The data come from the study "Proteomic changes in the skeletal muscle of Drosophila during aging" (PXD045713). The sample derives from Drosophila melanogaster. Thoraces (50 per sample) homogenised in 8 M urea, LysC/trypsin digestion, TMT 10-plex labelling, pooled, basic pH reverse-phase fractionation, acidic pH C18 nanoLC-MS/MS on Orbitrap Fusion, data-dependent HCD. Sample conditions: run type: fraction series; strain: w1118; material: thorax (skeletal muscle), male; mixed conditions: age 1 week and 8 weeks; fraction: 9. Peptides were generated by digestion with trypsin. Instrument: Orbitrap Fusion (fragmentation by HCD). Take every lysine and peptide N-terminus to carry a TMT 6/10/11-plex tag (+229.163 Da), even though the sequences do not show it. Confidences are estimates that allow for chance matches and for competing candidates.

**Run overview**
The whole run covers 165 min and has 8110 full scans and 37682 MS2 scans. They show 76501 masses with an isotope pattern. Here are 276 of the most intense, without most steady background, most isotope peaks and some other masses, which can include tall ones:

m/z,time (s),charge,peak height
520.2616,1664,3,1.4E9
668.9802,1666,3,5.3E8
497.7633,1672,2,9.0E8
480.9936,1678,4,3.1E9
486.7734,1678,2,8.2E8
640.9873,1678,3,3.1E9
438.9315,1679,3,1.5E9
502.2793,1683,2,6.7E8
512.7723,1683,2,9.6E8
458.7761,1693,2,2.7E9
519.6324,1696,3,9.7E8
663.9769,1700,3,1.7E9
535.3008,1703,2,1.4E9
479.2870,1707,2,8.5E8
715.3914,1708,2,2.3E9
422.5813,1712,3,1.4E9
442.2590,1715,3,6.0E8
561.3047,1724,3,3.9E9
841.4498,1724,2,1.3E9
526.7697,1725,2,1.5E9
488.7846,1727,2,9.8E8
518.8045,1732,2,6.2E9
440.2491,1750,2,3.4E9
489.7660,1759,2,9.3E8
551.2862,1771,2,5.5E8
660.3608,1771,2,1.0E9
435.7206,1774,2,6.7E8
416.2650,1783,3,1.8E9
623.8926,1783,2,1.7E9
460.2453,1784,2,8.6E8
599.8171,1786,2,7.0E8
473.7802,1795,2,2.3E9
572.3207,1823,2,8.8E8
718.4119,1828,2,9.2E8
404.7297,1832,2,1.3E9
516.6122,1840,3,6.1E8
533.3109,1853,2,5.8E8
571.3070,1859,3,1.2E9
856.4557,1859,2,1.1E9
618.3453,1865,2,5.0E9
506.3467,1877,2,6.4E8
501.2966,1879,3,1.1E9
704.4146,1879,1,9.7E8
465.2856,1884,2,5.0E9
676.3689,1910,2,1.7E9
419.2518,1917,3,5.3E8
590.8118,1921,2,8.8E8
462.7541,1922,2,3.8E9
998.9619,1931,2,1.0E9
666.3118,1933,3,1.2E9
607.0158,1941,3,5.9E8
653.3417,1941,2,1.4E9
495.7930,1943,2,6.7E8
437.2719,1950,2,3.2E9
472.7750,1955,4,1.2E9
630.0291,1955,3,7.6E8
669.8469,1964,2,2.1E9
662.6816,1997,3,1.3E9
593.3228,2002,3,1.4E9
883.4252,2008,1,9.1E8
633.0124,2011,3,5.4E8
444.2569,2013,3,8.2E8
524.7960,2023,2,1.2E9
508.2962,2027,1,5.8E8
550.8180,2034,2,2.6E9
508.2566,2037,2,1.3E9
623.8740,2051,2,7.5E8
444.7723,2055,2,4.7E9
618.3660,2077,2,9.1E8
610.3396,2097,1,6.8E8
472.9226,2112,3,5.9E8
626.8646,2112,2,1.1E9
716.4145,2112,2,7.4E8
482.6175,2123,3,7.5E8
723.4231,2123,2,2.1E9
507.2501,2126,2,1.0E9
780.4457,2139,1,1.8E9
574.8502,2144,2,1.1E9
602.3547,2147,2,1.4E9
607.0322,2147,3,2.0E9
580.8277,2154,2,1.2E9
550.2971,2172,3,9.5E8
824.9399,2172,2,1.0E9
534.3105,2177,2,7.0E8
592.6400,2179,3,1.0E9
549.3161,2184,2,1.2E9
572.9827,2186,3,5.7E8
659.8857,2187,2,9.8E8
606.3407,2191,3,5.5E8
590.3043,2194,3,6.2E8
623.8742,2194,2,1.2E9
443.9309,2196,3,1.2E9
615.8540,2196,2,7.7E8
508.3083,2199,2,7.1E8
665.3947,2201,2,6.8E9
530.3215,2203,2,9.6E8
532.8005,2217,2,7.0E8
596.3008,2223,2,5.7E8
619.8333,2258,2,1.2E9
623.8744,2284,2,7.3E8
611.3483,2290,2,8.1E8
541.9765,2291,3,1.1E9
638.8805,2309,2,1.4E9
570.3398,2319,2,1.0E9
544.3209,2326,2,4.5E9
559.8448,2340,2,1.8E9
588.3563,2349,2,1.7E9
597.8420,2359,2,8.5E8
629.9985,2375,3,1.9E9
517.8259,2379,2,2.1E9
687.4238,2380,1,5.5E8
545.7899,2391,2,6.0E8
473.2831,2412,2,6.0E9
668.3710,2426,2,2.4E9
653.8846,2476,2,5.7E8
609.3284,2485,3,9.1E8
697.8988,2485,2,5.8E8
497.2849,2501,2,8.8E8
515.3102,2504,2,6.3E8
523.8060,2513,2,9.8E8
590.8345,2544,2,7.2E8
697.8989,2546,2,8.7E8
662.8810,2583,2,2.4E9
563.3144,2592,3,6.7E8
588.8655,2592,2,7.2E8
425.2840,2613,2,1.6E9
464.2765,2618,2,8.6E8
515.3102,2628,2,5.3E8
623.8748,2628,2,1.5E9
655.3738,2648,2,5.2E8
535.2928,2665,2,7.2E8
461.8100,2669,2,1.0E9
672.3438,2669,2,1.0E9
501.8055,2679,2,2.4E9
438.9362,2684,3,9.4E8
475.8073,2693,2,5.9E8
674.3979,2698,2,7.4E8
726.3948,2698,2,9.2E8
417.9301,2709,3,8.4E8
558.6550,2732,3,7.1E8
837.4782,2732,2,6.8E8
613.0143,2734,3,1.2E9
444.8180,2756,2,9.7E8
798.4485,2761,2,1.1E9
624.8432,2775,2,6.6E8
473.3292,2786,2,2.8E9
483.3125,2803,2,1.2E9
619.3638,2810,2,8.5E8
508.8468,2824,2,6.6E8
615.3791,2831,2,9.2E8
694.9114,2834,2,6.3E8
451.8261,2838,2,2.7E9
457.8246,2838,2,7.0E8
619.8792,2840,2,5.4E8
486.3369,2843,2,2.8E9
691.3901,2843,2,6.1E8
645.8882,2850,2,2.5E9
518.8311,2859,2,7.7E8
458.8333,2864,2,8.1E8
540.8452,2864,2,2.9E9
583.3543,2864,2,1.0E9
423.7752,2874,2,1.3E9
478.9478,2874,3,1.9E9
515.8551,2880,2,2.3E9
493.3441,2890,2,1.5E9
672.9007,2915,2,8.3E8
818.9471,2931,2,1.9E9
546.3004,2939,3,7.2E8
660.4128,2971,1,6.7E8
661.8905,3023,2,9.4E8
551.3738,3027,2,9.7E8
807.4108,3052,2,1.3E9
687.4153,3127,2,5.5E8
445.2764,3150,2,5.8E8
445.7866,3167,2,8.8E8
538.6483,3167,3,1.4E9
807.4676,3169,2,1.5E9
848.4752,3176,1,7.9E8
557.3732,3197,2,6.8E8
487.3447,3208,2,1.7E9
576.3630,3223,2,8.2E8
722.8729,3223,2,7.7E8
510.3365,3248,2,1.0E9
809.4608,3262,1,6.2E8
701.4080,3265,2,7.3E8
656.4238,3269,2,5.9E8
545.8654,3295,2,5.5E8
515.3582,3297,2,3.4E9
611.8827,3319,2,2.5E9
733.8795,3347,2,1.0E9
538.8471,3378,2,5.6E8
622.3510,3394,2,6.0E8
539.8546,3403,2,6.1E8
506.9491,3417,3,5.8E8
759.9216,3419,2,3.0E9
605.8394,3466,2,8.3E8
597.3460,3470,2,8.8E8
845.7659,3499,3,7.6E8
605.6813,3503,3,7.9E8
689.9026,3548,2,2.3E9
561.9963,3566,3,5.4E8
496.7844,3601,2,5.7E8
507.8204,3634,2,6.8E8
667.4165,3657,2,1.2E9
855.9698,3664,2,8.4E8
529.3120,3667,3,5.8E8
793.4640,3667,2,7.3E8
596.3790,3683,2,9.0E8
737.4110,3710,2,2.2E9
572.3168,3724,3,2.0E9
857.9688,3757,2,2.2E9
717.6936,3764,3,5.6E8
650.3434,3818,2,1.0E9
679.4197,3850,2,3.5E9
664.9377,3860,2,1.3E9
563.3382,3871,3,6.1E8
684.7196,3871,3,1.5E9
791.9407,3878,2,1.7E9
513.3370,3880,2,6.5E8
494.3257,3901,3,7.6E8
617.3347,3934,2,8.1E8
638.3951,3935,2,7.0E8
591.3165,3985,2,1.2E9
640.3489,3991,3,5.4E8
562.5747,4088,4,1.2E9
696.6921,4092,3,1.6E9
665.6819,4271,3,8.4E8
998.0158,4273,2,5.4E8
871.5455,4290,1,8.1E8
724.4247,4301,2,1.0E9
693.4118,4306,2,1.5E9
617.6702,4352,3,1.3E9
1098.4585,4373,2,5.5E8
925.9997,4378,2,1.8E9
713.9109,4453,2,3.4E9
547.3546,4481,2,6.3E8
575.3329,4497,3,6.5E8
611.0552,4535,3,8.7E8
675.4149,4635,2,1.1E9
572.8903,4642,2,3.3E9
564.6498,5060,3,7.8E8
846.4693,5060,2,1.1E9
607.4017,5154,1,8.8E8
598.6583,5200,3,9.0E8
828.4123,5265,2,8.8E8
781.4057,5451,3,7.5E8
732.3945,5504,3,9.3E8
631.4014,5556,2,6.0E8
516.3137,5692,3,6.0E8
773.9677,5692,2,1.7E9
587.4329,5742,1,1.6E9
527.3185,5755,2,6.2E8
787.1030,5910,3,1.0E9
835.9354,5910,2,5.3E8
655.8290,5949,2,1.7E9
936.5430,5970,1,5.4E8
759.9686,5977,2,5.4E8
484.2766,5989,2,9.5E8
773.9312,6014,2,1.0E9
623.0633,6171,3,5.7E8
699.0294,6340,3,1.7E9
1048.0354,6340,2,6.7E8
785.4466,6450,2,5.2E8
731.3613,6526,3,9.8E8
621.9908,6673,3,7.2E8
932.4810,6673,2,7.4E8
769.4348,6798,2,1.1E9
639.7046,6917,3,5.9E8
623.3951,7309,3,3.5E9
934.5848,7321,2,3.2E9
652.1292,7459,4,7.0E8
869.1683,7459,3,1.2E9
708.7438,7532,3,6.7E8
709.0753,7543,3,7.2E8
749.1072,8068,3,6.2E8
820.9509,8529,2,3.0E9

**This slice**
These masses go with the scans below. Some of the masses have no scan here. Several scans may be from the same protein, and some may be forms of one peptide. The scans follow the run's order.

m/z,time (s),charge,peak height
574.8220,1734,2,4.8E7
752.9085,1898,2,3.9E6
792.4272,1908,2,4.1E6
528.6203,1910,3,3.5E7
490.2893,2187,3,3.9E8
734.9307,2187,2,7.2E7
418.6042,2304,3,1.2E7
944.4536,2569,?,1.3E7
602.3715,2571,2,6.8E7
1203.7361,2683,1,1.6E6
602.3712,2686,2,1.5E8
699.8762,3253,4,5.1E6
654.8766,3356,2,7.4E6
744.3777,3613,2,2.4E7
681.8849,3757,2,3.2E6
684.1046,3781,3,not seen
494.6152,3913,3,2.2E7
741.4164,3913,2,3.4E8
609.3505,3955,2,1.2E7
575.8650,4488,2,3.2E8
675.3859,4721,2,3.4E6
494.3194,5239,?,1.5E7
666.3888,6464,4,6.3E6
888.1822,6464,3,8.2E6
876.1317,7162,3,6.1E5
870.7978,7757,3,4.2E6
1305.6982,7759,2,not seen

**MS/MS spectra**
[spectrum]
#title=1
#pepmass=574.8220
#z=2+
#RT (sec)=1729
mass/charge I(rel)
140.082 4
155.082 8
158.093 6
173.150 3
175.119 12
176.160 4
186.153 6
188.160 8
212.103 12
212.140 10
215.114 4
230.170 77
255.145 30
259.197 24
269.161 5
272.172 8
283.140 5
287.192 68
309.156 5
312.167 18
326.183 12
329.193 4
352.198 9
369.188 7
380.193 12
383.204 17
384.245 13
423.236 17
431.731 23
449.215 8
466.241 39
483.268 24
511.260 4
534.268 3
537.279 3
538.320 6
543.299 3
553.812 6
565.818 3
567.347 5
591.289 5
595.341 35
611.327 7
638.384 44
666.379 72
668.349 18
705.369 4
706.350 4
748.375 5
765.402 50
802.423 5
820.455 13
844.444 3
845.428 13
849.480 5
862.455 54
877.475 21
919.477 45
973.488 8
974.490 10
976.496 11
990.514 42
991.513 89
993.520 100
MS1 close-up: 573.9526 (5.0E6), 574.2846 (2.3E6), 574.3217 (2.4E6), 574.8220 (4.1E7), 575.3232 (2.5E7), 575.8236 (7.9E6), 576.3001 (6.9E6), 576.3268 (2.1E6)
Candidate sequences:
1) GPPGGAPGGPR: 0.99
Labelled peaks:
* 175.12 = y1
* 272.17 = y2
* 329.19 = y3
* 483.27 = y5
* 611.33 = y7
* 668.35 = y8
* 765.40 = y9
* 383.20 = y9(2+)
* 862.46 = y10
* 431.73 = y10(2+)
* 287.19 = b1
* 384.25 = b2
* 538.32 = b4
* 595.34 = b5
* 666.38 = b6
* 820.46 = b8
* 877.48 = b9
* 158.09 = y1-NH3
* 255.15 = y2-NH3
* 312.17 = y3-NH3
* 369.19 = y4-NH3
* 466.24 = y5-NH3
* 537.28 = y6-NH3
* 748.38 = y9-NH3
* 845.43 = y10-NH3
* 259.20 = a1
* 567.35 = a5
* 638.38 = a6
* 849.48 = a9
* 565.82 = parent-H2O(2+)
* 155.08 = int. PG
* 212.10 = int. PGG
* 283.14 = int. PGGA
* 309.16 = int. PPGG
* 380.19 = int. PPGGA
* 230.17 = whole tag

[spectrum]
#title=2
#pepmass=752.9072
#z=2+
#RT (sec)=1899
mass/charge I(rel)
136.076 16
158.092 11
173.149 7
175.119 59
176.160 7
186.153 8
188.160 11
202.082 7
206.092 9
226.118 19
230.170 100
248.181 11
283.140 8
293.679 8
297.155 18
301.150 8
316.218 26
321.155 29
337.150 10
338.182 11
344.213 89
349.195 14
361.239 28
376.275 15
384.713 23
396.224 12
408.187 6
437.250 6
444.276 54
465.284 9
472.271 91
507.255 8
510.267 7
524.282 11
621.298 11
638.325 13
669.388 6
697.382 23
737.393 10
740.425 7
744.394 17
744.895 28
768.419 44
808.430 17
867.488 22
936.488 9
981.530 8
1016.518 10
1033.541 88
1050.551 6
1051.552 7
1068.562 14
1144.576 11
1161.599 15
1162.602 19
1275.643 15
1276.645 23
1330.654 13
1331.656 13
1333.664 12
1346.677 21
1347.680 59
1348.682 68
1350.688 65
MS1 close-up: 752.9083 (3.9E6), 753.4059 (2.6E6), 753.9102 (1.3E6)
Candidate sequences:
1) NQPQAVNSVYR: 0.99
Labelled peaks:
* 175.12 = y1
* 338.18 = y2
* 437.25 = y3
* 524.28 = y4
* 638.33 = y5
* 737.39 = y6
* 808.43 = y7
* 936.49 = y8
* 1033.54 = y9
* 1161.60 = y10
* 344.21 = b1
* 472.27 = b2
* 697.38 = b4
* 768.42 = b5
* 867.49 = b6
* 981.53 = b7
* 1068.56 = b8
* 158.09 = y1-NH3
* 321.16 = y2-NH3
* 507.26 = y4-NH3
* 621.30 = y5-NH3
* 1016.52 = y9-NH3
* 1144.58 = y10-NH3
* 1050.55 = b8-H2O
* 316.22 = a1
* 444.28 = a2
* 669.39 = a4
* 740.43 = a5
* 744.39 = parent-NH3(2+)
* 202.08 = int. NS
* 226.12 = int. QP
* 283.14 = int. VNS-H2O
* 297.16 = int. PQA
* 301.15 = int. VNS
* 396.22 = int. PQAV
* 510.27 = int. PQAVN
* 136.08 = imm Y
* 230.17 = whole tag
* 744.90 = parent-NH3(2+) 13C
* 1051.55 = b8-H2O 13C
* 1162.60 = y10 13C

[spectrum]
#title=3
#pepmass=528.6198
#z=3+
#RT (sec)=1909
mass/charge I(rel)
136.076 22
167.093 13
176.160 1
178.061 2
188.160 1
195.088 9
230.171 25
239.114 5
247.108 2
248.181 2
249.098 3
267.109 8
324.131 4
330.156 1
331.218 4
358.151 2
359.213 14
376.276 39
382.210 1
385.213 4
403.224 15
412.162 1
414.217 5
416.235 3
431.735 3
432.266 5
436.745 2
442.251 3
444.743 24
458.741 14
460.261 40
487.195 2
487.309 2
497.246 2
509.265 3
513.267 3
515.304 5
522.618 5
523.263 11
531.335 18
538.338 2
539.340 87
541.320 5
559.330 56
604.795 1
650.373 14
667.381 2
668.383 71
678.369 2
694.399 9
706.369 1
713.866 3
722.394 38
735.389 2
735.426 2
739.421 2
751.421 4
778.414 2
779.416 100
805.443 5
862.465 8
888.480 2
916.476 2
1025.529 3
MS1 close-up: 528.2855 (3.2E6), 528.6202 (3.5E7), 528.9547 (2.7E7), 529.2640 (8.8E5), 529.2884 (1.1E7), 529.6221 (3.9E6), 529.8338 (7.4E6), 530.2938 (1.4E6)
Candidate sequences:
1) ETVYGHEYK: 0.99
Labelled peaks:
* 376.28 = y1
* 539.34 = y2
* 668.38 = y3
* 805.44 = y4
* 403.22 = y4(2+)
* 862.47 = y5
* 431.74 = y5(2+)
* 1025.53 = y6
* 513.27 = y6(2+)
* 359.21 = b1
* 460.26 = b2
* 559.33 = b3
* 722.39 = b4
* 779.42 = b5
* 916.48 = b6
* 458.74 = b6(2+)
* 523.26 = b7(2+)
* 604.80 = b8(2+)
* 650.37 = y3-H2O
* 442.25 = b2-H2O
* 541.32 = b3-H2O
* 331.22 = a1
* 432.27 = a2
* 531.34 = a3
* 694.40 = a4
* 751.42 = a5
* 888.48 = a6
* 522.62 = parent-H2O(3+)
* 167.09 = int. GH-CO
* 195.09 = int. GH
* 239.11 = int. HE-CO
* 249.10 = int. HE-H2O
* 267.11 = int. HE
* 324.13 = int. GHE
* 358.15 = int. YGH
* 487.20 = int. YGHE
* 136.08 = imm Y
* 230.17 = whole tag

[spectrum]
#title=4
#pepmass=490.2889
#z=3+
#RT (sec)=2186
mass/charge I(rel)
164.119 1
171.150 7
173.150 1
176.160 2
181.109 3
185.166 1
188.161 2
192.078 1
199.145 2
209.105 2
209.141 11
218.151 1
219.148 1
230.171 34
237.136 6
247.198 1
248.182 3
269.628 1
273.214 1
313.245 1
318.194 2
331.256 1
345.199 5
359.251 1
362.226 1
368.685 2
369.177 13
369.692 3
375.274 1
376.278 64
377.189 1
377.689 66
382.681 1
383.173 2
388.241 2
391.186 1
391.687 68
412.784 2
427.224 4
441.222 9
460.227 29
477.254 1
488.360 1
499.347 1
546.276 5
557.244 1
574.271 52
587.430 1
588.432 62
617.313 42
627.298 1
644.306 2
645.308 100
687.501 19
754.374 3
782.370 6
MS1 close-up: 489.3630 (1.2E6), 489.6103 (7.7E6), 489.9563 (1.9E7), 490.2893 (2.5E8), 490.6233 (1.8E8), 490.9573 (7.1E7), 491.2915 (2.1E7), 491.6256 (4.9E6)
Candidate sequences:
1) DDNAHVVLK: 0.99
Labelled peaks:
* 376.28 = y1
* 588.43 = y3
* 687.50 = y4
* 412.78 = y5(2+)
* 345.20 = b1
* 460.23 = b2
* 574.27 = b3
* 645.31 = b4
* 782.37 = b5
* 391.69 = b5(2+)
* 441.22 = b6(2+)
* 359.25 = y1-NH3
* 557.24 = b3-NH3
* 627.30 = b4-H2O
* 382.68 = b5-H2O(2+)
* 383.17 = b5-NH3(2+)
* 546.28 = a3
* 617.31 = a4
* 754.37 = a5
* 171.15 = int. VV-CO
* 181.11 = int. AH-CO
* 199.15 = int. VV
* 209.11 = int. AH
* 209.14 = int. HV-CO
* 237.14 = int. HV
* 230.17 = whole tag

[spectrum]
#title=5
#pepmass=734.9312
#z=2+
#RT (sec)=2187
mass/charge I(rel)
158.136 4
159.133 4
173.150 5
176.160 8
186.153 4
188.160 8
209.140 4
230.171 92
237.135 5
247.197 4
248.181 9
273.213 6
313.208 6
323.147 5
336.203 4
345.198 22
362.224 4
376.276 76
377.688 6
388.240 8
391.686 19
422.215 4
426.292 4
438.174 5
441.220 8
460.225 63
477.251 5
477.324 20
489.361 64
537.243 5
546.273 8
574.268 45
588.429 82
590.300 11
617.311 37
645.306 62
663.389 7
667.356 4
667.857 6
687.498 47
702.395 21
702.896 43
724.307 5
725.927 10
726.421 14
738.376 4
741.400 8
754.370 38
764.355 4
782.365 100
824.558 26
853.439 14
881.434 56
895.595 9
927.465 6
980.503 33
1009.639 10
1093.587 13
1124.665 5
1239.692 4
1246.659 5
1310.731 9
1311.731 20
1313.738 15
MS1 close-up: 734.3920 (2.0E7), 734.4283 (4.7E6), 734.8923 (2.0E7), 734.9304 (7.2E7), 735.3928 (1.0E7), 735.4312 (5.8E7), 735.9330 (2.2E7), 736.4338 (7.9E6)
Same neutral mass as scan 4, in a different charge state and at about the same time. Recurring here: scan 4's b3, b4, b5, b5(2+), b6(2+), y1, y3 and y4.
Candidate sequences:
1) DDNAHVVLK: 0.99
Labelled peaks:
* 376.28 = y1
* 489.36 = y2
* 588.43 = y3
* 687.50 = y4
* 824.56 = y5
* 895.60 = y6
* 1009.64 = y7
* 1124.67 = y8
* 345.20 = b1
* 460.23 = b2
* 574.27 = b3
* 645.31 = b4
* 782.37 = b5
* 391.69 = b5(2+)
* 881.43 = b6
* 441.22 = b6(2+)
* 980.50 = b7
* 1093.59 = b8
* 764.36 = b5-H2O
* 546.27 = a3
* 617.31 = a4
* 754.37 = a5
* 853.44 = a6
* 725.93 = parent-H2O(2+)
* 726.42 = parent-NH3(2+)
* 209.14 = int. HV-CO
* 237.14 = int. HV
* 323.15 = int. NAH
* 336.20 = int. HVV
* 422.22 = int. NAHV
* 438.17 = int. DNAH
* 230.17 = whole tag

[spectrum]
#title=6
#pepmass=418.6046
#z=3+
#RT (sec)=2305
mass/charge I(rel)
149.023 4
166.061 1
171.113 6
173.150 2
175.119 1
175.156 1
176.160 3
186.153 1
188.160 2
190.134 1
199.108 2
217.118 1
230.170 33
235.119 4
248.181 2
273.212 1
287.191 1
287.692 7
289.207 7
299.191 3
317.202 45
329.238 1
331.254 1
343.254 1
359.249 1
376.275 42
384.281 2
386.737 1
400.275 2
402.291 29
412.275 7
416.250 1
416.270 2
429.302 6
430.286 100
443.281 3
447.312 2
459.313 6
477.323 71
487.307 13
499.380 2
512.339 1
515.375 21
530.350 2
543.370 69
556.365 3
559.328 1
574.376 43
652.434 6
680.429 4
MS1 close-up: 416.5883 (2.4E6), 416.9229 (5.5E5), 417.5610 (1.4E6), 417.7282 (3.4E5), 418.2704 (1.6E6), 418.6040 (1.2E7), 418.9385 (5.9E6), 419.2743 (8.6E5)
Candidate sequences:
1) SLLHPTK: 0.99
Labelled peaks:
* 376.28 = y1
* 477.32 = y2
* 574.38 = y3
* 287.69 = y3(2+)
* 317.20 = b1
* 430.29 = b2
* 543.37 = b3
* 680.43 = b4
* 359.25 = y1-NH3
* 459.31 = y2-H2O
* 556.37 = y3-H2O
* 412.28 = b2-H2O
* 289.21 = a1
* 402.29 = a2
* 515.38 = a3
* 652.43 = a4
* 171.11 = int. PT-CO
* 199.11 = int. PT
* 235.12 = int. HP
* 230.17 = whole tag

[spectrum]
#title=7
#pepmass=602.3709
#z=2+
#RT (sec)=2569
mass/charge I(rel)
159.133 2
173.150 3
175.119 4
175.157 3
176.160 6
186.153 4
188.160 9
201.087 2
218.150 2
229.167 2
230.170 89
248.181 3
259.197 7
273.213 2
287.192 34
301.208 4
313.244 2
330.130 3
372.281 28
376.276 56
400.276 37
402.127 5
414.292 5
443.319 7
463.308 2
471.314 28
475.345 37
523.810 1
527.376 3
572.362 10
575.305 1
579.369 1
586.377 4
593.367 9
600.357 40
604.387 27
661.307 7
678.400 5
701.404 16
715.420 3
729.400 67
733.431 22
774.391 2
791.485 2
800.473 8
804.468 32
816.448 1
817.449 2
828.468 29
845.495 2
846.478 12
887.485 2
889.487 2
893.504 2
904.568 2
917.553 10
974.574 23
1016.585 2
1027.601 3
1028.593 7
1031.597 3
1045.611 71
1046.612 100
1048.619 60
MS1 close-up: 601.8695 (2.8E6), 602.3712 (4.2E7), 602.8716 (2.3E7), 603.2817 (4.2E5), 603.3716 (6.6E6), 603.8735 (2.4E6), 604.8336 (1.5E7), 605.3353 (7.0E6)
Candidate sequences:
1) GLAEEVK: 0.99
Labelled peaks:
* 376.28 = y1
* 475.35 = y2
* 604.39 = y3
* 733.43 = y4
* 804.47 = y5
* 917.55 = y6
* 287.19 = b1
* 400.28 = b2
* 471.31 = b3
* 600.36 = b4
* 729.40 = b5
* 828.47 = b6
* 586.38 = y3-H2O
* 715.42 = y4-H2O
* 259.20 = a1
* 372.28 = a2
* 443.32 = a3
* 572.36 = a4
* 701.40 = a5
* 800.47 = a6
* 593.37 = parent-H2O(2+)
* 201.09 = int. AE
* 330.13 = int. AEE
* 230.17 = whole tag

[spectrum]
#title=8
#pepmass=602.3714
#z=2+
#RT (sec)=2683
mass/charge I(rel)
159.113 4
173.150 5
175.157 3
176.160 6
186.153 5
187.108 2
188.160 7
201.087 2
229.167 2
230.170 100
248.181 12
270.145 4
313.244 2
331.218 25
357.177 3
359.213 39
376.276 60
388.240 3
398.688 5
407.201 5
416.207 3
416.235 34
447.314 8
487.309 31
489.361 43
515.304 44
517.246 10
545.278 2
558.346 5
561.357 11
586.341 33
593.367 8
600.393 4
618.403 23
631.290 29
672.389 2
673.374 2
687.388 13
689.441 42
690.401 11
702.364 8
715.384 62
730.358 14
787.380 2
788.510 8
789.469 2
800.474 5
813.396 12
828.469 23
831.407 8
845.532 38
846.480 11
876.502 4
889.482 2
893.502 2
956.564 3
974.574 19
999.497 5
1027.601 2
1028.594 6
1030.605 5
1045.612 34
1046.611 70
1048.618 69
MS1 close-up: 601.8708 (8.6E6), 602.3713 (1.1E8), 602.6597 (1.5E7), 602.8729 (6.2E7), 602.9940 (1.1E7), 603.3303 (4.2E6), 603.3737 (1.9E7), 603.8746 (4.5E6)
Candidate sequences:
1) EGVAELK: 0.99
Labelled peaks:
* 376.28 = y1
* 489.36 = y2
* 618.40 = y3
* 689.44 = y4
* 788.51 = y5
* 845.53 = y6
* 359.21 = b1
* 416.24 = b2
* 515.30 = b3
* 586.34 = b4
* 715.38 = b5
* 828.47 = b6
* 600.39 = y3-H2O
* 331.22 = a1
* 388.24 = a2
* 487.31 = a3
* 558.35 = a4
* 687.39 = a5
* 800.47 = a6
* 593.37 = parent-H2O(2+)
* 201.09 = int. AE
* 357.18 = int. GVAE
* 230.17 = whole tag

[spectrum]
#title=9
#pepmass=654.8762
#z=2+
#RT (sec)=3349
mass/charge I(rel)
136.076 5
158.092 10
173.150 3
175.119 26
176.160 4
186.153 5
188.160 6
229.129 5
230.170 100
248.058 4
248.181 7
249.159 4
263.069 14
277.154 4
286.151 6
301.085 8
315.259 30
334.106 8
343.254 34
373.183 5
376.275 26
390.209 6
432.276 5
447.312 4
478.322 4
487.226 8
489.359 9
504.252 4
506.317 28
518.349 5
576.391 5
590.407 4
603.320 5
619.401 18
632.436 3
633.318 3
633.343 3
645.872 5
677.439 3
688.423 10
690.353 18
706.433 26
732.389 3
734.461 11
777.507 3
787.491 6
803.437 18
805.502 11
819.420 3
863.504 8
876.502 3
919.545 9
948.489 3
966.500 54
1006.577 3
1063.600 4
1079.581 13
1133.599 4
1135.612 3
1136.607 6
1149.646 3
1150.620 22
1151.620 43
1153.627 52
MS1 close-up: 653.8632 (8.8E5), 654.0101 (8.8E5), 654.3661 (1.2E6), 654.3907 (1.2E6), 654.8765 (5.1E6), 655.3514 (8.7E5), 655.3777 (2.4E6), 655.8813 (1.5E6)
Candidate sequences:
1) IYISVNSGAR: 0.99
Labelled peaks:
* 175.12 = y1
* 390.21 = y4
* 504.25 = y5
* 603.32 = y6
* 690.35 = y7
* 803.44 = y8
* 966.50 = y9
* 343.25 = b1
* 506.32 = b2
* 619.40 = b3
* 706.43 = b4
* 805.50 = b5
* 919.55 = b6
* 1006.58 = b7
* 1063.60 = b8
* 158.09 = y1-NH3
* 229.13 = y2-NH3
* 286.15 = y3-NH3
* 373.18 = y4-NH3
* 487.23 = y5-NH3
* 948.49 = y9-H2O
* 688.42 = b4-H2O
* 787.49 = b5-H2O
* 315.26 = a1
* 478.32 = a2
* 777.51 = a5
* 645.87 = parent-H2O(2+)
* 249.16 = int. YI-CO
* 277.15 = int. YI
* 136.08 = imm Y
* 230.17 = whole tag

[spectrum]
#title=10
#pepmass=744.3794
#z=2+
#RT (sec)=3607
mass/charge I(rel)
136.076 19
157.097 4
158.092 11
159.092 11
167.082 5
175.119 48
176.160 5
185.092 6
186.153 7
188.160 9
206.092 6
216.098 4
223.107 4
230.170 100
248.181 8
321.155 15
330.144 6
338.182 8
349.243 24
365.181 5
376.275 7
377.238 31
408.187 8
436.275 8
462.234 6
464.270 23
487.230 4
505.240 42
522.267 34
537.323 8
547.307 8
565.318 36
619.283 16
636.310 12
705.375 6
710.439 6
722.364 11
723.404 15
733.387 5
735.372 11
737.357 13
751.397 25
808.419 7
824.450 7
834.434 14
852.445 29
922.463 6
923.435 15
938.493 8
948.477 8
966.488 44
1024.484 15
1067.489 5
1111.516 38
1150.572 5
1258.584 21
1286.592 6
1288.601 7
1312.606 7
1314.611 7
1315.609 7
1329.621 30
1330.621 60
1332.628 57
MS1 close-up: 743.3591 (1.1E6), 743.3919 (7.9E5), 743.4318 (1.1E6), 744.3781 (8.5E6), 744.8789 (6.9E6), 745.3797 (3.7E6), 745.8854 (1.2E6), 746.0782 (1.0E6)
Candidate sequences:
1) FSTWTNPSYR: 0.99
Labelled peaks:
* 175.12 = y1
* 338.18 = y2
* 522.27 = y4
* 636.31 = y5
* 737.36 = y6
* 923.44 = y7
* 1024.48 = y8
* 1111.52 = y9
* 377.24 = b1
* 464.27 = b2
* 565.32 = b3
* 751.40 = b4
* 852.45 = b5
* 966.49 = b6
* 1150.57 = b8
* 158.09 = y1-NH3
* 321.16 = y2-NH3
* 408.19 = y3-NH3
* 505.24 = y4-NH3
* 619.28 = y5-NH3
* 547.31 = b3-H2O
* 733.39 = b4-H2O
* 834.43 = b5-H2O
* 948.48 = b6-H2O
* 349.24 = a1
* 436.28 = a2
* 537.32 = a3
* 723.40 = a4
* 824.45 = a5
* 938.49 = a6
* 735.37 = parent-H2O(2+)
* 157.10 = int. PS-CO
* 167.08 = int. PS-H2O
* 185.09 = int. PS
* 216.10 = int. TN
* 136.08 = imm Y
* 159.09 = imm W
* 230.17 = whole tag

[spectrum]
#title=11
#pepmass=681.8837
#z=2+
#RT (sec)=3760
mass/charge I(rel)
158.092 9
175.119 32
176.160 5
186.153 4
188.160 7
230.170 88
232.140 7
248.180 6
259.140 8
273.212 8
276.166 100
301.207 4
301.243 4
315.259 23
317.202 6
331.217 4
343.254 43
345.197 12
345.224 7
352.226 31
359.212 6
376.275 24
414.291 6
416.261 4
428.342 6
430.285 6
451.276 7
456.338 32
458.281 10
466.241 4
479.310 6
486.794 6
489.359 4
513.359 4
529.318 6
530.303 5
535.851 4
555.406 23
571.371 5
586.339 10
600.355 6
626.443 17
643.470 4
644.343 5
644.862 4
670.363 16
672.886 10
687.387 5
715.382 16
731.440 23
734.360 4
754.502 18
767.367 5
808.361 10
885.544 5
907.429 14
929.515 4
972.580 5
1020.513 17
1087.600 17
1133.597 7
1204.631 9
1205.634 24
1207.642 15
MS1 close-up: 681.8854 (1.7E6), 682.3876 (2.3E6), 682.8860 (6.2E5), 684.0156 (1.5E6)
Candidate sequences:
1) LIVAQMSDTR: 0.99
Labelled peaks:
* 175.12 = y1
* 276.17 = y2
* 808.36 = y7
* 907.43 = y8
* 1020.51 = y9
* 343.25 = b1
* 456.34 = b2
* 555.41 = b3
* 626.44 = b4
* 754.50 = b5
* 885.54 = b6
* 972.58 = b7
* 1087.60 = b8
* 158.09 = y1-NH3
* 259.14 = y2-NH3
* 315.26 = a1
* 428.34 = a2
* 230.17 = whole tag

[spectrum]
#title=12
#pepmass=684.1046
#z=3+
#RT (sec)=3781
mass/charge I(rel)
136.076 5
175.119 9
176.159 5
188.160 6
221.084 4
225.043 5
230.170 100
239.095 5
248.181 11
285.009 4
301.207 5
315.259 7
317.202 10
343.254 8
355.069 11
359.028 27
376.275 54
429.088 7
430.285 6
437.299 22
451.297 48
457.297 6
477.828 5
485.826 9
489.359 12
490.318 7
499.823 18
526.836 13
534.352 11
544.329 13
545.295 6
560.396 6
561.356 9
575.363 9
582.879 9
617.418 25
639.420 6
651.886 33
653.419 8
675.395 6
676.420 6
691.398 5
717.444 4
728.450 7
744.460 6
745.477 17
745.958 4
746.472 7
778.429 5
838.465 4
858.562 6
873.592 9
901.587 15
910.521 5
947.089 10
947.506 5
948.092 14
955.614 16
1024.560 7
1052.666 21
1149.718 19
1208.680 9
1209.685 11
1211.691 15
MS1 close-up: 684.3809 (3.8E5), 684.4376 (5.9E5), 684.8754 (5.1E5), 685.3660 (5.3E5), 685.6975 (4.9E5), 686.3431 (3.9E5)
Candidate sequences:
1) SINKPPPIQGAIK: 0.99
Labelled peaks:
* 376.28 = y1
* 489.36 = y2
* 560.40 = y3
* 617.42 = y4
* 745.48 = y5
* 858.56 = y6
* 955.61 = y7
* 1052.67 = y8
* 526.84 = y8(2+)
* 1149.72 = y9
* 575.36 = y9(2+)
* 317.20 = b1
* 430.29 = b2
* 544.33 = b3
* 901.59 = b4
* 451.30 = b4(2+)
* 499.82 = b5(2+)
* 653.42 = b8(2+)
* 717.44 = b9(2+)
* 745.96 = b10(2+)
* 728.45 = y5-NH3
* 873.59 = a4
* 230.17 = whole tag

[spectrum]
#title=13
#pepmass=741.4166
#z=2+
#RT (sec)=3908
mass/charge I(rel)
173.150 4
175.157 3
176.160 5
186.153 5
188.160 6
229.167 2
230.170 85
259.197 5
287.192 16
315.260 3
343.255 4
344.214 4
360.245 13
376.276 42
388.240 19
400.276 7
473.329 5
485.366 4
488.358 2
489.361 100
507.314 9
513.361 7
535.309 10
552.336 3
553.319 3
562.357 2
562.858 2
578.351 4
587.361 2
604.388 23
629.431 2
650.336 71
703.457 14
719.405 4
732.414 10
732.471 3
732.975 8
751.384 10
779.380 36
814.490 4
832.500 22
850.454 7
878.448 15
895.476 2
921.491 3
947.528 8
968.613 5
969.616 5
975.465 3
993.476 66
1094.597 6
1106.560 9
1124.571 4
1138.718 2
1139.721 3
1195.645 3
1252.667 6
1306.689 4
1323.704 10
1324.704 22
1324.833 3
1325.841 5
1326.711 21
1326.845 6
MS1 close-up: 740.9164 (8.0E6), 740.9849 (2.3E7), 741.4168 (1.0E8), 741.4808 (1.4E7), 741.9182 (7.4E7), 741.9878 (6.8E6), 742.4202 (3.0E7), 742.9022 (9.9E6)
Candidate sequences:
1) GTFDEVDLK: 0.99
Labelled peaks:
* 376.28 = y1
* 489.36 = y2
* 604.39 = y3
* 703.46 = y4
* 832.50 = y5
* 947.53 = y6
* 1094.60 = y7
* 1195.65 = y8
* 287.19 = b1
* 388.24 = b2
* 535.31 = b3
* 650.34 = b4
* 779.38 = b5
* 878.45 = b6
* 993.48 = b7
* 1106.56 = b8
* 587.36 = y3-NH3
* 814.49 = y5-H2O
* 975.47 = b7-H2O
* 259.20 = a1
* 360.25 = a2
* 507.31 = a3
* 751.38 = a5
* 850.45 = a6
* 732.41 = parent-H2O(2+)
* 230.17 = whole tag

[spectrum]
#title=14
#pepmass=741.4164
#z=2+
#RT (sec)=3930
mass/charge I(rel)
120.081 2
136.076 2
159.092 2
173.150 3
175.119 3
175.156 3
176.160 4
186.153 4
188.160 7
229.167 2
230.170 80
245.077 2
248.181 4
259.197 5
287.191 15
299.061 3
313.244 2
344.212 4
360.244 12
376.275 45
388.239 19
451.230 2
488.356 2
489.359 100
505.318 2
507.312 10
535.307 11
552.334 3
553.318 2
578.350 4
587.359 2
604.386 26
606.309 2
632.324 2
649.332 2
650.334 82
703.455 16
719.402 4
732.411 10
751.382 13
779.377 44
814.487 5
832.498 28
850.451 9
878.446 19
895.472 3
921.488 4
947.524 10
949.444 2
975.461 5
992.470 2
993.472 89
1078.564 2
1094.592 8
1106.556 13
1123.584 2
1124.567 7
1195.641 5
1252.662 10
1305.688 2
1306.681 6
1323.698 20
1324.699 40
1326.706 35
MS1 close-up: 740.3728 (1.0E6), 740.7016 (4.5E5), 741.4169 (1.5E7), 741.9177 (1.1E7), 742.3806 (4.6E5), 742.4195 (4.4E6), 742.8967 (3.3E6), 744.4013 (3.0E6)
Same precursor as scan 13 and at about the same time. Shared peaks include that scan's y1, y2, y3, y4, y5, y6, y7 and y8.
Candidate sequences:
1) GTFDEVDLK: 0.99
Labelled peaks:
* 376.28 = y1
* 489.36 = y2
* 604.39 = y3
* 703.46 = y4
* 832.50 = y5
* 947.52 = y6
* 1094.59 = y7
* 1195.64 = y8
* 287.19 = b1
* 388.24 = b2
* 535.31 = b3
* 650.33 = b4
* 779.38 = b5
* 878.45 = b6
* 993.47 = b7
* 1106.56 = b8
* 587.36 = y3-NH3
* 814.49 = y5-H2O
* 632.32 = b4-H2O
* 975.46 = b7-H2O
* 259.20 = a1
* 360.24 = a2
* 507.31 = a3
* 751.38 = a5
* 850.45 = a6
* 1078.56 = a8
* 732.41 = parent-H2O(2+)
* 245.08 = int. DE
* 120.08 = imm F
* 230.17 = whole tag

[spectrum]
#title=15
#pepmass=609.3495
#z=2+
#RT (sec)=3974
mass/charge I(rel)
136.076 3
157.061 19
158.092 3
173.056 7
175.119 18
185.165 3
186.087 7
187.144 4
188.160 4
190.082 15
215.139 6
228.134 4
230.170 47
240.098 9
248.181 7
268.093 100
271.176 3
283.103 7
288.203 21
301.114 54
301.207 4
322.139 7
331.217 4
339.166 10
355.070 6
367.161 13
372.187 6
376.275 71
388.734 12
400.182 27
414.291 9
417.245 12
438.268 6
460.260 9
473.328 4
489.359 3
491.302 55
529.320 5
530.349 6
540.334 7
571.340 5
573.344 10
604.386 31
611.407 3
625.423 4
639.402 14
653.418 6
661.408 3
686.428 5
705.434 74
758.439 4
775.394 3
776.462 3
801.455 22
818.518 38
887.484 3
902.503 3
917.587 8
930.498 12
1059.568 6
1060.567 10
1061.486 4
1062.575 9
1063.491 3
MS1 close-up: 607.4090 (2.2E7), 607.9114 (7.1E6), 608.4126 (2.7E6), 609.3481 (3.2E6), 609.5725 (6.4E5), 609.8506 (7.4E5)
Candidate sequences:
1) TELLDEIR: 0.90
Labelled peaks:
* 175.12 = y1
* 288.20 = y2
* 417.25 = y3
* 758.44 = y6
* 887.48 = y7
* 331.22 = b1
* 460.26 = b2
* 573.34 = b3
* 686.43 = b4
* 801.46 = b5
* 930.50 = b6
* 158.09 = y1-NH3
* 271.18 = y2-NH3
* 902.50 = a6
* 230.17 = whole tag

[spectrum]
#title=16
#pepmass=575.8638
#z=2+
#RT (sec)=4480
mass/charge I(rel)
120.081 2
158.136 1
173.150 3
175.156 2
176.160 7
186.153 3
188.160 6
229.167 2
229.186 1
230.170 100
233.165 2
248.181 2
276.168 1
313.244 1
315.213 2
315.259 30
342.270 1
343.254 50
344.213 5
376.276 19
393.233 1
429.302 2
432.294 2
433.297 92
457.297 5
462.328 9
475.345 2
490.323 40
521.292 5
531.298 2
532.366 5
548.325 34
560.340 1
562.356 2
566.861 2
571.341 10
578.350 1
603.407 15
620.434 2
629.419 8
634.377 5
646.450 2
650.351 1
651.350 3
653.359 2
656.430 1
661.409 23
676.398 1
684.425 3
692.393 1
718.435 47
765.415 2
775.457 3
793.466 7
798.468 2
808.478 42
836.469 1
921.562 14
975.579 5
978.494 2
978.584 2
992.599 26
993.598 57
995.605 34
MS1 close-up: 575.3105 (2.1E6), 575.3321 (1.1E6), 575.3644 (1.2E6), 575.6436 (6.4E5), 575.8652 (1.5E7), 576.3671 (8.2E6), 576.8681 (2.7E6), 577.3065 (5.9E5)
Candidate sequences: unknown

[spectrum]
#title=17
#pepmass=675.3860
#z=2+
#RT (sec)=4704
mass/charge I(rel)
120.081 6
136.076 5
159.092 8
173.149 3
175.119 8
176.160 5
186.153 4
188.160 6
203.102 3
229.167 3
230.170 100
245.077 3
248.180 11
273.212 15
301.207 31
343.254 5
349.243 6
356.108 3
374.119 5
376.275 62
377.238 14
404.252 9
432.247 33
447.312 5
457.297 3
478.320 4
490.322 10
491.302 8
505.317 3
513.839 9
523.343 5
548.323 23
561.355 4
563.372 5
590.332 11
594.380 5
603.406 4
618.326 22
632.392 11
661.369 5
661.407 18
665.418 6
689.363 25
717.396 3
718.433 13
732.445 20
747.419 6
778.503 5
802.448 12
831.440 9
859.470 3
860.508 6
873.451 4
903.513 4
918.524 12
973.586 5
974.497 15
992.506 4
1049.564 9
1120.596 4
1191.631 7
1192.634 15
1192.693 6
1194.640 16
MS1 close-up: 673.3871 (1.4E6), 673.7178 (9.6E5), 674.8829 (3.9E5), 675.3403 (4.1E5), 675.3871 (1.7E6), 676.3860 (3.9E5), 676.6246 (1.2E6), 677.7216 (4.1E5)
Candidate sequences:
1) AMWALGDK: 0.99
Labelled peaks:
* 376.28 = y1
* 491.30 = y2
* 548.32 = y3
* 661.41 = y4
* 732.45 = y5
* 918.52 = y6
* 1049.56 = y7
* 301.21 = b1
* 432.25 = b2
* 618.33 = b3
* 689.36 = b4
* 802.45 = b5
* 859.47 = b6
* 974.50 = b7
* 273.21 = a1
* 404.25 = a2
* 590.33 = a3
* 661.37 = a4
* 159.09 = imm W
* 230.17 = whole tag

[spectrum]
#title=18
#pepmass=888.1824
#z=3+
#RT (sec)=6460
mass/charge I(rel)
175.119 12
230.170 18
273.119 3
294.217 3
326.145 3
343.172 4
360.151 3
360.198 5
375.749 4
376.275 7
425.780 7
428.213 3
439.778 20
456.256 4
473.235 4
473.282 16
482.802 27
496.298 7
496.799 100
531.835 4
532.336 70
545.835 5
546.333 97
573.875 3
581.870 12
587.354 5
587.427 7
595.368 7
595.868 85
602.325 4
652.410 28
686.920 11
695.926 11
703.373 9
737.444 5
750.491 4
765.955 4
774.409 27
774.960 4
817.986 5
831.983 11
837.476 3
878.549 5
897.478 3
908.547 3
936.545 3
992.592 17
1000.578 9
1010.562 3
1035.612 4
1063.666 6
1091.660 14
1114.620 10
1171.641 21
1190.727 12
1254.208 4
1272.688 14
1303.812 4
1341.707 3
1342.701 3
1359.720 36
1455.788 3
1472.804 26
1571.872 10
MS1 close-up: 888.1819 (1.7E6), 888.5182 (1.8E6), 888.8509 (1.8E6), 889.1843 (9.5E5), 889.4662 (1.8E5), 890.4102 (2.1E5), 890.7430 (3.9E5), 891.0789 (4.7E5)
Candidate sequences:
1) KYQNVVISTGNIIATELGQR: 0.99
Labelled peaks:
* 175.12 = y1
* 360.20 = y3
* 473.28 = y4
* 602.33 = y5
* 703.37 = y6
* 774.41 = y7
* 1000.58 = y9
* 1114.62 = y10
* 1171.64 = y11
* 1272.69 = y12
* 1359.72 = y13
* 1472.80 = y14
* 1571.87 = y15
* 587.43 = b1
* 294.22 = b1(2+)
* 750.49 = b2
* 375.75 = b2(2+)
* 878.55 = b3
* 439.78 = b3(2+)
* 992.59 = b4
* 496.80 = b4(2+)
* 1091.66 = b5
* 546.33 = b5(2+)
* 1190.73 = b6
* 595.87 = b6(2+)
* 1303.81 = b7
* 652.41 = b7(2+)
* 695.93 = b8(2+)
* 774.96 = b10(2+)
* 831.98 = b11(2+)
* 343.17 = y3-NH3
* 456.26 = y4-NH3
* 1341.71 = y13-H2O
* 1342.70 = y13-NH3
* 1455.79 = y14-NH3
* 587.35 = b6-NH3(2+)
* 686.92 = b8-H2O(2+)
* 737.44 = b9-H2O(2+)
* 765.96 = b10-H2O(2+)
* 936.55 = b13-NH3(2+)
* 1063.67 = a5
* 273.12 = int. TGN
* 360.15 = int. STGN
* 428.21 = int. ELGQ
* 230.17 = whole tag

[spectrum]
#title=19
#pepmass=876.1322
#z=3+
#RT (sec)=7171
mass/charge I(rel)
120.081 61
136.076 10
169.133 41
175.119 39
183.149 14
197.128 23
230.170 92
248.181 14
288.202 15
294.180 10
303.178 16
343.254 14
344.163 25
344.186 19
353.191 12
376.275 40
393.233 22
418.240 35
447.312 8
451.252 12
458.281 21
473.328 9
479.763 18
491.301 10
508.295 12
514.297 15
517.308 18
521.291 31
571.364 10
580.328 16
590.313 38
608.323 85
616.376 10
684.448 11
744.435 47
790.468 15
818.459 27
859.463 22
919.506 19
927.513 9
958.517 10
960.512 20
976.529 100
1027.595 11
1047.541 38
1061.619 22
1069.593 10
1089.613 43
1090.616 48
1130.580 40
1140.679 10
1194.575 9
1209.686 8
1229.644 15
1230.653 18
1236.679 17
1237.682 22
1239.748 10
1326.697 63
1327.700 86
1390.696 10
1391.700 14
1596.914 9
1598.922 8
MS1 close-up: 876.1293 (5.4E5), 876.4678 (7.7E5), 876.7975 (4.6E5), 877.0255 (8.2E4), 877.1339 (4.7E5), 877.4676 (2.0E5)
Candidate sequences:
1) YQSPITGLFPVM[Oxidation]STDQVVGSVR: 0.99
Labelled peaks:
* 175.12 = y1
* 418.24 = y4
* 517.31 = y5
* 616.38 = y6
* 744.44 = y7
* 859.46 = y8
* 960.51 = y9
* 1047.54 = y10
* 1194.58 = y11
* 1390.70 = y13
* 393.23 = b1
* 521.29 = b2
* 608.32 = b3
* 818.46 = b5
* 919.51 = b6
* 976.53 = b7
* 1089.61 = b8
* 1236.68 = b9
* 1130.58 = y11-CH4SO
* 1229.64 = y12-CH4SO
* 1326.70 = y13-CH4SO
* 590.31 = b3-H2O
* 958.52 = b7-H2O
* 580.33 = a3
* 790.47 = a5
* 1061.62 = a8
* 169.13 = int. PV-CO
* 197.13 = int. PV
* 344.16 = int. PVM[Oxidation]
* 120.08 = imm F
* 136.08 = imm Y
* 230.17 = whole tag
* 1090.62 = b8 13C
* 1230.65 = y12-CH4SO 13C
* 1237.68 = b9 13C
* 1327.70 = y13-CH4SO 13C
* 1391.70 = y13 13C

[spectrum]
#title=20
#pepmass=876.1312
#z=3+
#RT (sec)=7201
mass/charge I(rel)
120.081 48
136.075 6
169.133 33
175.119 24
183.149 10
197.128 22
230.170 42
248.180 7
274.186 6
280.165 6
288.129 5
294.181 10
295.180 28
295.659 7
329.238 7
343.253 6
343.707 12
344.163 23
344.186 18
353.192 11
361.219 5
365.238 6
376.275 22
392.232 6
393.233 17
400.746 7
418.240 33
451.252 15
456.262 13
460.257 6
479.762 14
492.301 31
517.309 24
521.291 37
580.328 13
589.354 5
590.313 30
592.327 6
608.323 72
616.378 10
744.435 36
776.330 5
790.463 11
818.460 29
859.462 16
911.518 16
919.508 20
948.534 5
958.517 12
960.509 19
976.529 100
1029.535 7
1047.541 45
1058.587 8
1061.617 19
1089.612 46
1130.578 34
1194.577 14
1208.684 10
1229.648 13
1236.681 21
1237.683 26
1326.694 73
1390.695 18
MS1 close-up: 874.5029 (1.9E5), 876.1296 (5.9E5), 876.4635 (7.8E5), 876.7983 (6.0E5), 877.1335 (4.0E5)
Same precursor as scan 19. Recurring here: scan 19's y5, y6, y7, y8, y9, y10, y11 and y13.
Candidate sequences:
1) YQSPITGLFPVM[Oxidation]STDQVVGSVR: 0.99
Labelled peaks:
* 175.12 = y1
* 274.19 = y2
* 361.22 = y3
* 418.24 = y4
* 517.31 = y5
* 616.38 = y6
* 744.44 = y7
* 859.46 = y8
* 960.51 = y9
* 1047.54 = y10
* 1194.58 = y11
* 1390.70 = y13
* 393.23 = b1
* 521.29 = b2
* 608.32 = b3
* 818.46 = b5
* 919.51 = b6
* 976.53 = b7
* 1089.61 = b8
* 1236.68 = b9
* 1029.54 = y10-H2O
* 1130.58 = y11-CH4SO
* 1229.65 = y12-CH4SO
* 1326.69 = y13-CH4SO
* 590.31 = b3-H2O
* 958.52 = b7-H2O
* 365.24 = a1
* 580.33 = a3
* 790.46 = a5
* 948.53 = a7
* 1061.62 = a8
* 1208.68 = a9
* 169.13 = int. PV-CO
* 197.13 = int. PV
* 344.16 = int. PVM[Oxidation]
* 120.08 = imm F
* 136.08 = imm Y
* 230.17 = whole tag
* 1237.68 = b9 13C

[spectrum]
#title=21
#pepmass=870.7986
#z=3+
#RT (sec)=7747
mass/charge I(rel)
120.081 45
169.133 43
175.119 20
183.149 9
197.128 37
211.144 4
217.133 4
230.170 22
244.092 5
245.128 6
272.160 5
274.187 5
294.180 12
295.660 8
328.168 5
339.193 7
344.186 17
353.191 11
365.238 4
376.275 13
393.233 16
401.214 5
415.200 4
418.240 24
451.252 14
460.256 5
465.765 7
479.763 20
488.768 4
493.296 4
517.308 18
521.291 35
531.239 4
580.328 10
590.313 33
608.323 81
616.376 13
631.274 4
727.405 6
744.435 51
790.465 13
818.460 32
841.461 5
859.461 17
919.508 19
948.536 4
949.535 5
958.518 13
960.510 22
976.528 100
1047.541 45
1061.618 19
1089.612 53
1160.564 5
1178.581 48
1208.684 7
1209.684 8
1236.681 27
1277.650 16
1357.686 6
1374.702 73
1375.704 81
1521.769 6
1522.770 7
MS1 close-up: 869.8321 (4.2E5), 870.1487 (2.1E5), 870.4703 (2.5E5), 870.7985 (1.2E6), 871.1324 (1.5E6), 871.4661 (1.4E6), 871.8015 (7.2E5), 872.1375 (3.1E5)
Against scan 20, the neutral mass is about 16.00 Da lighter. The peaks in common include scan 20's y2, y4, y5, y6, y7, y8, y9 and y10. Moved by the same mass: scan 20's y11 to 1178.58, y13 to 1374.70.
Candidate sequences:
1) YQSPITGLFPVMSTDQVVGSVR: 0.99
Labelled peaks:
* 175.12 = y1
* 274.19 = y2
* 418.24 = y4
* 517.31 = y5
* 616.38 = y6
* 744.44 = y7
* 859.46 = y8
* 960.51 = y9
* 1047.54 = y10
* 1178.58 = y11
* 1277.65 = y12
* 1374.70 = y13
* 1521.77 = y14
* 393.23 = b1
* 521.29 = b2
* 608.32 = b3
* 818.46 = b5
* 919.51 = b6
* 976.53 = b7
* 1089.61 = b8
* 1236.68 = b9
* 401.21 = y4-NH3
* 727.41 = y7-NH3
* 1160.56 = y11-H2O
* 1357.69 = y13-NH3
* 590.31 = b3-H2O
* 958.52 = b7-H2O
* 365.24 = a1
* 493.30 = a2
* 580.33 = a3
* 790.47 = a5
* 948.54 = a7
* 1061.62 = a8
* 1208.68 = a9
* 169.13 = int. PV-CO
* 183.15 = int. PI-CO
* 197.13 = int. PV
* 211.14 = int. PI
* 217.13 = int. FP-CO
* 244.09 = int. DQ
* 245.13 = int. FP
* 272.16 = int. ITG
* 328.17 = int. PVM
* 415.20 = int. PVMS
* 631.27 = int. PVMSTD
* 120.08 = imm F
* 230.17 = whole tag
* 949.54 = a7 13C
* 1209.68 = a9 13C
* 1375.70 = y13 13C
* 1522.77 = y14 13C

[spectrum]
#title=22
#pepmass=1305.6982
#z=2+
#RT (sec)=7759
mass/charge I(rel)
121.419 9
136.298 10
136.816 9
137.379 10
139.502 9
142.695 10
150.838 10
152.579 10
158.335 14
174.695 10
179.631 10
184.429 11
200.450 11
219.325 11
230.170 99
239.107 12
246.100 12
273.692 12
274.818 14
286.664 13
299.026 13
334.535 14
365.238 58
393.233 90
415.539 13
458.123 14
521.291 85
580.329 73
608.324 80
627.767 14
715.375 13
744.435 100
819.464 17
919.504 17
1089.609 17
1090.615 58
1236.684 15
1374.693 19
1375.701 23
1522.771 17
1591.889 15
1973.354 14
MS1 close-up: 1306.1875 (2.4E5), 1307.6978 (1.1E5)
The same neutral mass as scan 21, in a different charge state and at about the same time. The peaks in common include that scan's b1, b2, b3, b6, b8, b9, y7 and y13.
Candidate sequences:
1) YQSPITGLFPVMSTDQVVGSVR: 0.90
Labelled peaks:
* 744.44 = y7
* 1374.69 = y13
* 393.23 = b1
* 521.29 = b2
* 608.32 = b3
* 919.50 = b6
* 1089.61 = b8
* 1236.68 = b9
* 365.24 = a1
* 580.33 = a3
* 230.17 = whole tag
* 1375.70 = y13 13C

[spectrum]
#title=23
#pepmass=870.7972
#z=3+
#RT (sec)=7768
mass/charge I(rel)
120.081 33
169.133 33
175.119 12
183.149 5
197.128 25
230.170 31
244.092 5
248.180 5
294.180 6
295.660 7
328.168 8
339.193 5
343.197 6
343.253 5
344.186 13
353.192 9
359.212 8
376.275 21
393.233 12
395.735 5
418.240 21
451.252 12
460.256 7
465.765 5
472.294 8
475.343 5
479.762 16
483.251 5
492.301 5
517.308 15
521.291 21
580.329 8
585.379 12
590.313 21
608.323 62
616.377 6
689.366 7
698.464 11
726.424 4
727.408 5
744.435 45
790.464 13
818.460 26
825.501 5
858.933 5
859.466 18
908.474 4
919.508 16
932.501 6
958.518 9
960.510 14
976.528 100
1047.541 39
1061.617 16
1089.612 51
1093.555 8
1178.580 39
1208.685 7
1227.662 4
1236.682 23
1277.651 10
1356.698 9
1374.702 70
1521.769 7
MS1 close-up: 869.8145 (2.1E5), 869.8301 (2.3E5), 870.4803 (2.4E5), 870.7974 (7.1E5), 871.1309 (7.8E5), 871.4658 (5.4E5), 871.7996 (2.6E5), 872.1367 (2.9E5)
The same precursor as scan 21 and at about the same time. Shared peaks include scan 21's y7, y8, y9, y10, y11, y12, y13 and y14.
Candidate sequences:
1) YQSPITGLFPVMSTDQVVGSVR: 0.99
Labelled peaks:
* 175.12 = y1
* 418.24 = y4
* 517.31 = y5
* 616.38 = y6
* 744.44 = y7
* 859.47 = y8
* 960.51 = y9
* 1047.54 = y10
* 1178.58 = y11
* 1277.65 = y12
* 1374.70 = y13
* 1521.77 = y14
* 393.23 = b1
* 521.29 = b2
* 608.32 = b3
* 818.46 = b5
* 919.51 = b6
* 976.53 = b7
* 1089.61 = b8
* 1236.68 = b9
* 726.42 = y7-H2O
* 727.41 = y7-NH3
* 1356.70 = y13-H2O
* 590.31 = b3-H2O
* 958.52 = b7-H2O
* 580.33 = a3
* 790.46 = a5
* 1061.62 = a8
* 1208.69 = a9
* 169.13 = int. PV-CO
* 197.13 = int. PV
* 244.09 = int. DQ
* 328.17 = int. PVM
* 343.20 = int. VVGS
* 120.08 = imm F
* 230.17 = whole tag

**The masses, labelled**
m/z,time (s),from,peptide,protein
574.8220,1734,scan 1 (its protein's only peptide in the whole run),GPPGGAPGGPR,yps (rests on one peptide)
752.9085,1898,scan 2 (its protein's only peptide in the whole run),NQPQAVNSVYR,Rbf (rests on one peptide)
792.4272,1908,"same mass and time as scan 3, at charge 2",ETVYGHEYK,"Uncharacterized protein, isoform E (A0A0B4KFK4)"
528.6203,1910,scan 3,ETVYGHEYK,"Uncharacterized protein, isoform E (A0A0B4KFK4)"
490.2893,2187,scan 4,DDNAHVVLK,"Uncharacterized protein, isoform E (A0A0B4KFK4)"
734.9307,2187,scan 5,DDNAHVVLK,"Uncharacterized protein, isoform E (A0A0B4KFK4)"
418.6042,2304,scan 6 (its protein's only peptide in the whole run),SLLHPTK,pix (rests on one peptide)
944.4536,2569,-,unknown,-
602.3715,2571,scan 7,GLAEEVK,Acc
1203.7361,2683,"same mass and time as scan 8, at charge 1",EGVAELK,Gclm
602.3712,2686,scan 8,EGVAELK,Gclm
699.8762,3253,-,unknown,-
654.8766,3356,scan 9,IYISVNSGAR,Acc
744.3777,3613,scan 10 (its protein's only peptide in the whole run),FSTWTNPSYR,Jheh1 (rests on one peptide)
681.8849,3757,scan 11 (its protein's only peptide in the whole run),LIVAQMSDTR,dCCS3 (rests on one peptide)
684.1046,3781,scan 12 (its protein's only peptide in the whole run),SINKPPPIQGAIK,CG14286 (rests on one peptide)
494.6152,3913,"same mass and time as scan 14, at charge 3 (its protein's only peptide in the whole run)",GTFDEVDLK,Uridine diphosphate glucose pyrophosphatase NUDT14 (F2FB73) (rests on one peptide)
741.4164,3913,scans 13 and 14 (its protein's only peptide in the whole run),GTFDEVDLK,Uridine diphosphate glucose pyrophosphatase NUDT14 (F2FB73) (rests on one peptide)
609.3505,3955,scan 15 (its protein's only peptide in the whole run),TELLDEIR,Grik (rests on one peptide)
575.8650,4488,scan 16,unknown,-
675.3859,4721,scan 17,AMWALGDK,Acc
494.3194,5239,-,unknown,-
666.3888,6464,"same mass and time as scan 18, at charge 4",KYQNVVISTGNIIATELGQR,Gclm
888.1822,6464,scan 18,KYQNVVISTGNIIATELGQR,Gclm
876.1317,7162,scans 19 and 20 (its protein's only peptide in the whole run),YQSPITGLFPVM[Oxidation]STDQVVGSVR,CG8475 (rests on one peptide)
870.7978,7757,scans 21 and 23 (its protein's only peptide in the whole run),YQSPITGLFPVMSTDQVVGSVR,CG8475 (rests on one peptide)
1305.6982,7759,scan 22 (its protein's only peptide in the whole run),YQSPITGLFPVMSTDQVVGSVR,CG8475 (rests on one peptide)

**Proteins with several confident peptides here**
- Scans 3, 4 and 5: 2 peptides of Uncharacterized protein, isoform E (Dmel\CG12814, A0A0B4KFK4). These scans cover residues 149-157 and 167-175 of its 441 residues.
- Scans 7, 9 and 17: 3 peptides of Acetyl-CoA carboxylase, isoform A (Acc, A1Z784). These scans cover residues 378-385, 1845-1854 and 1856-1862 of its 2482 residues.
- Scans 8 and 18: 2 peptides of GCS light chain (Gclm, Q9VCW6). These scans cover residues 8-27 and 158-164 of its 285 residues.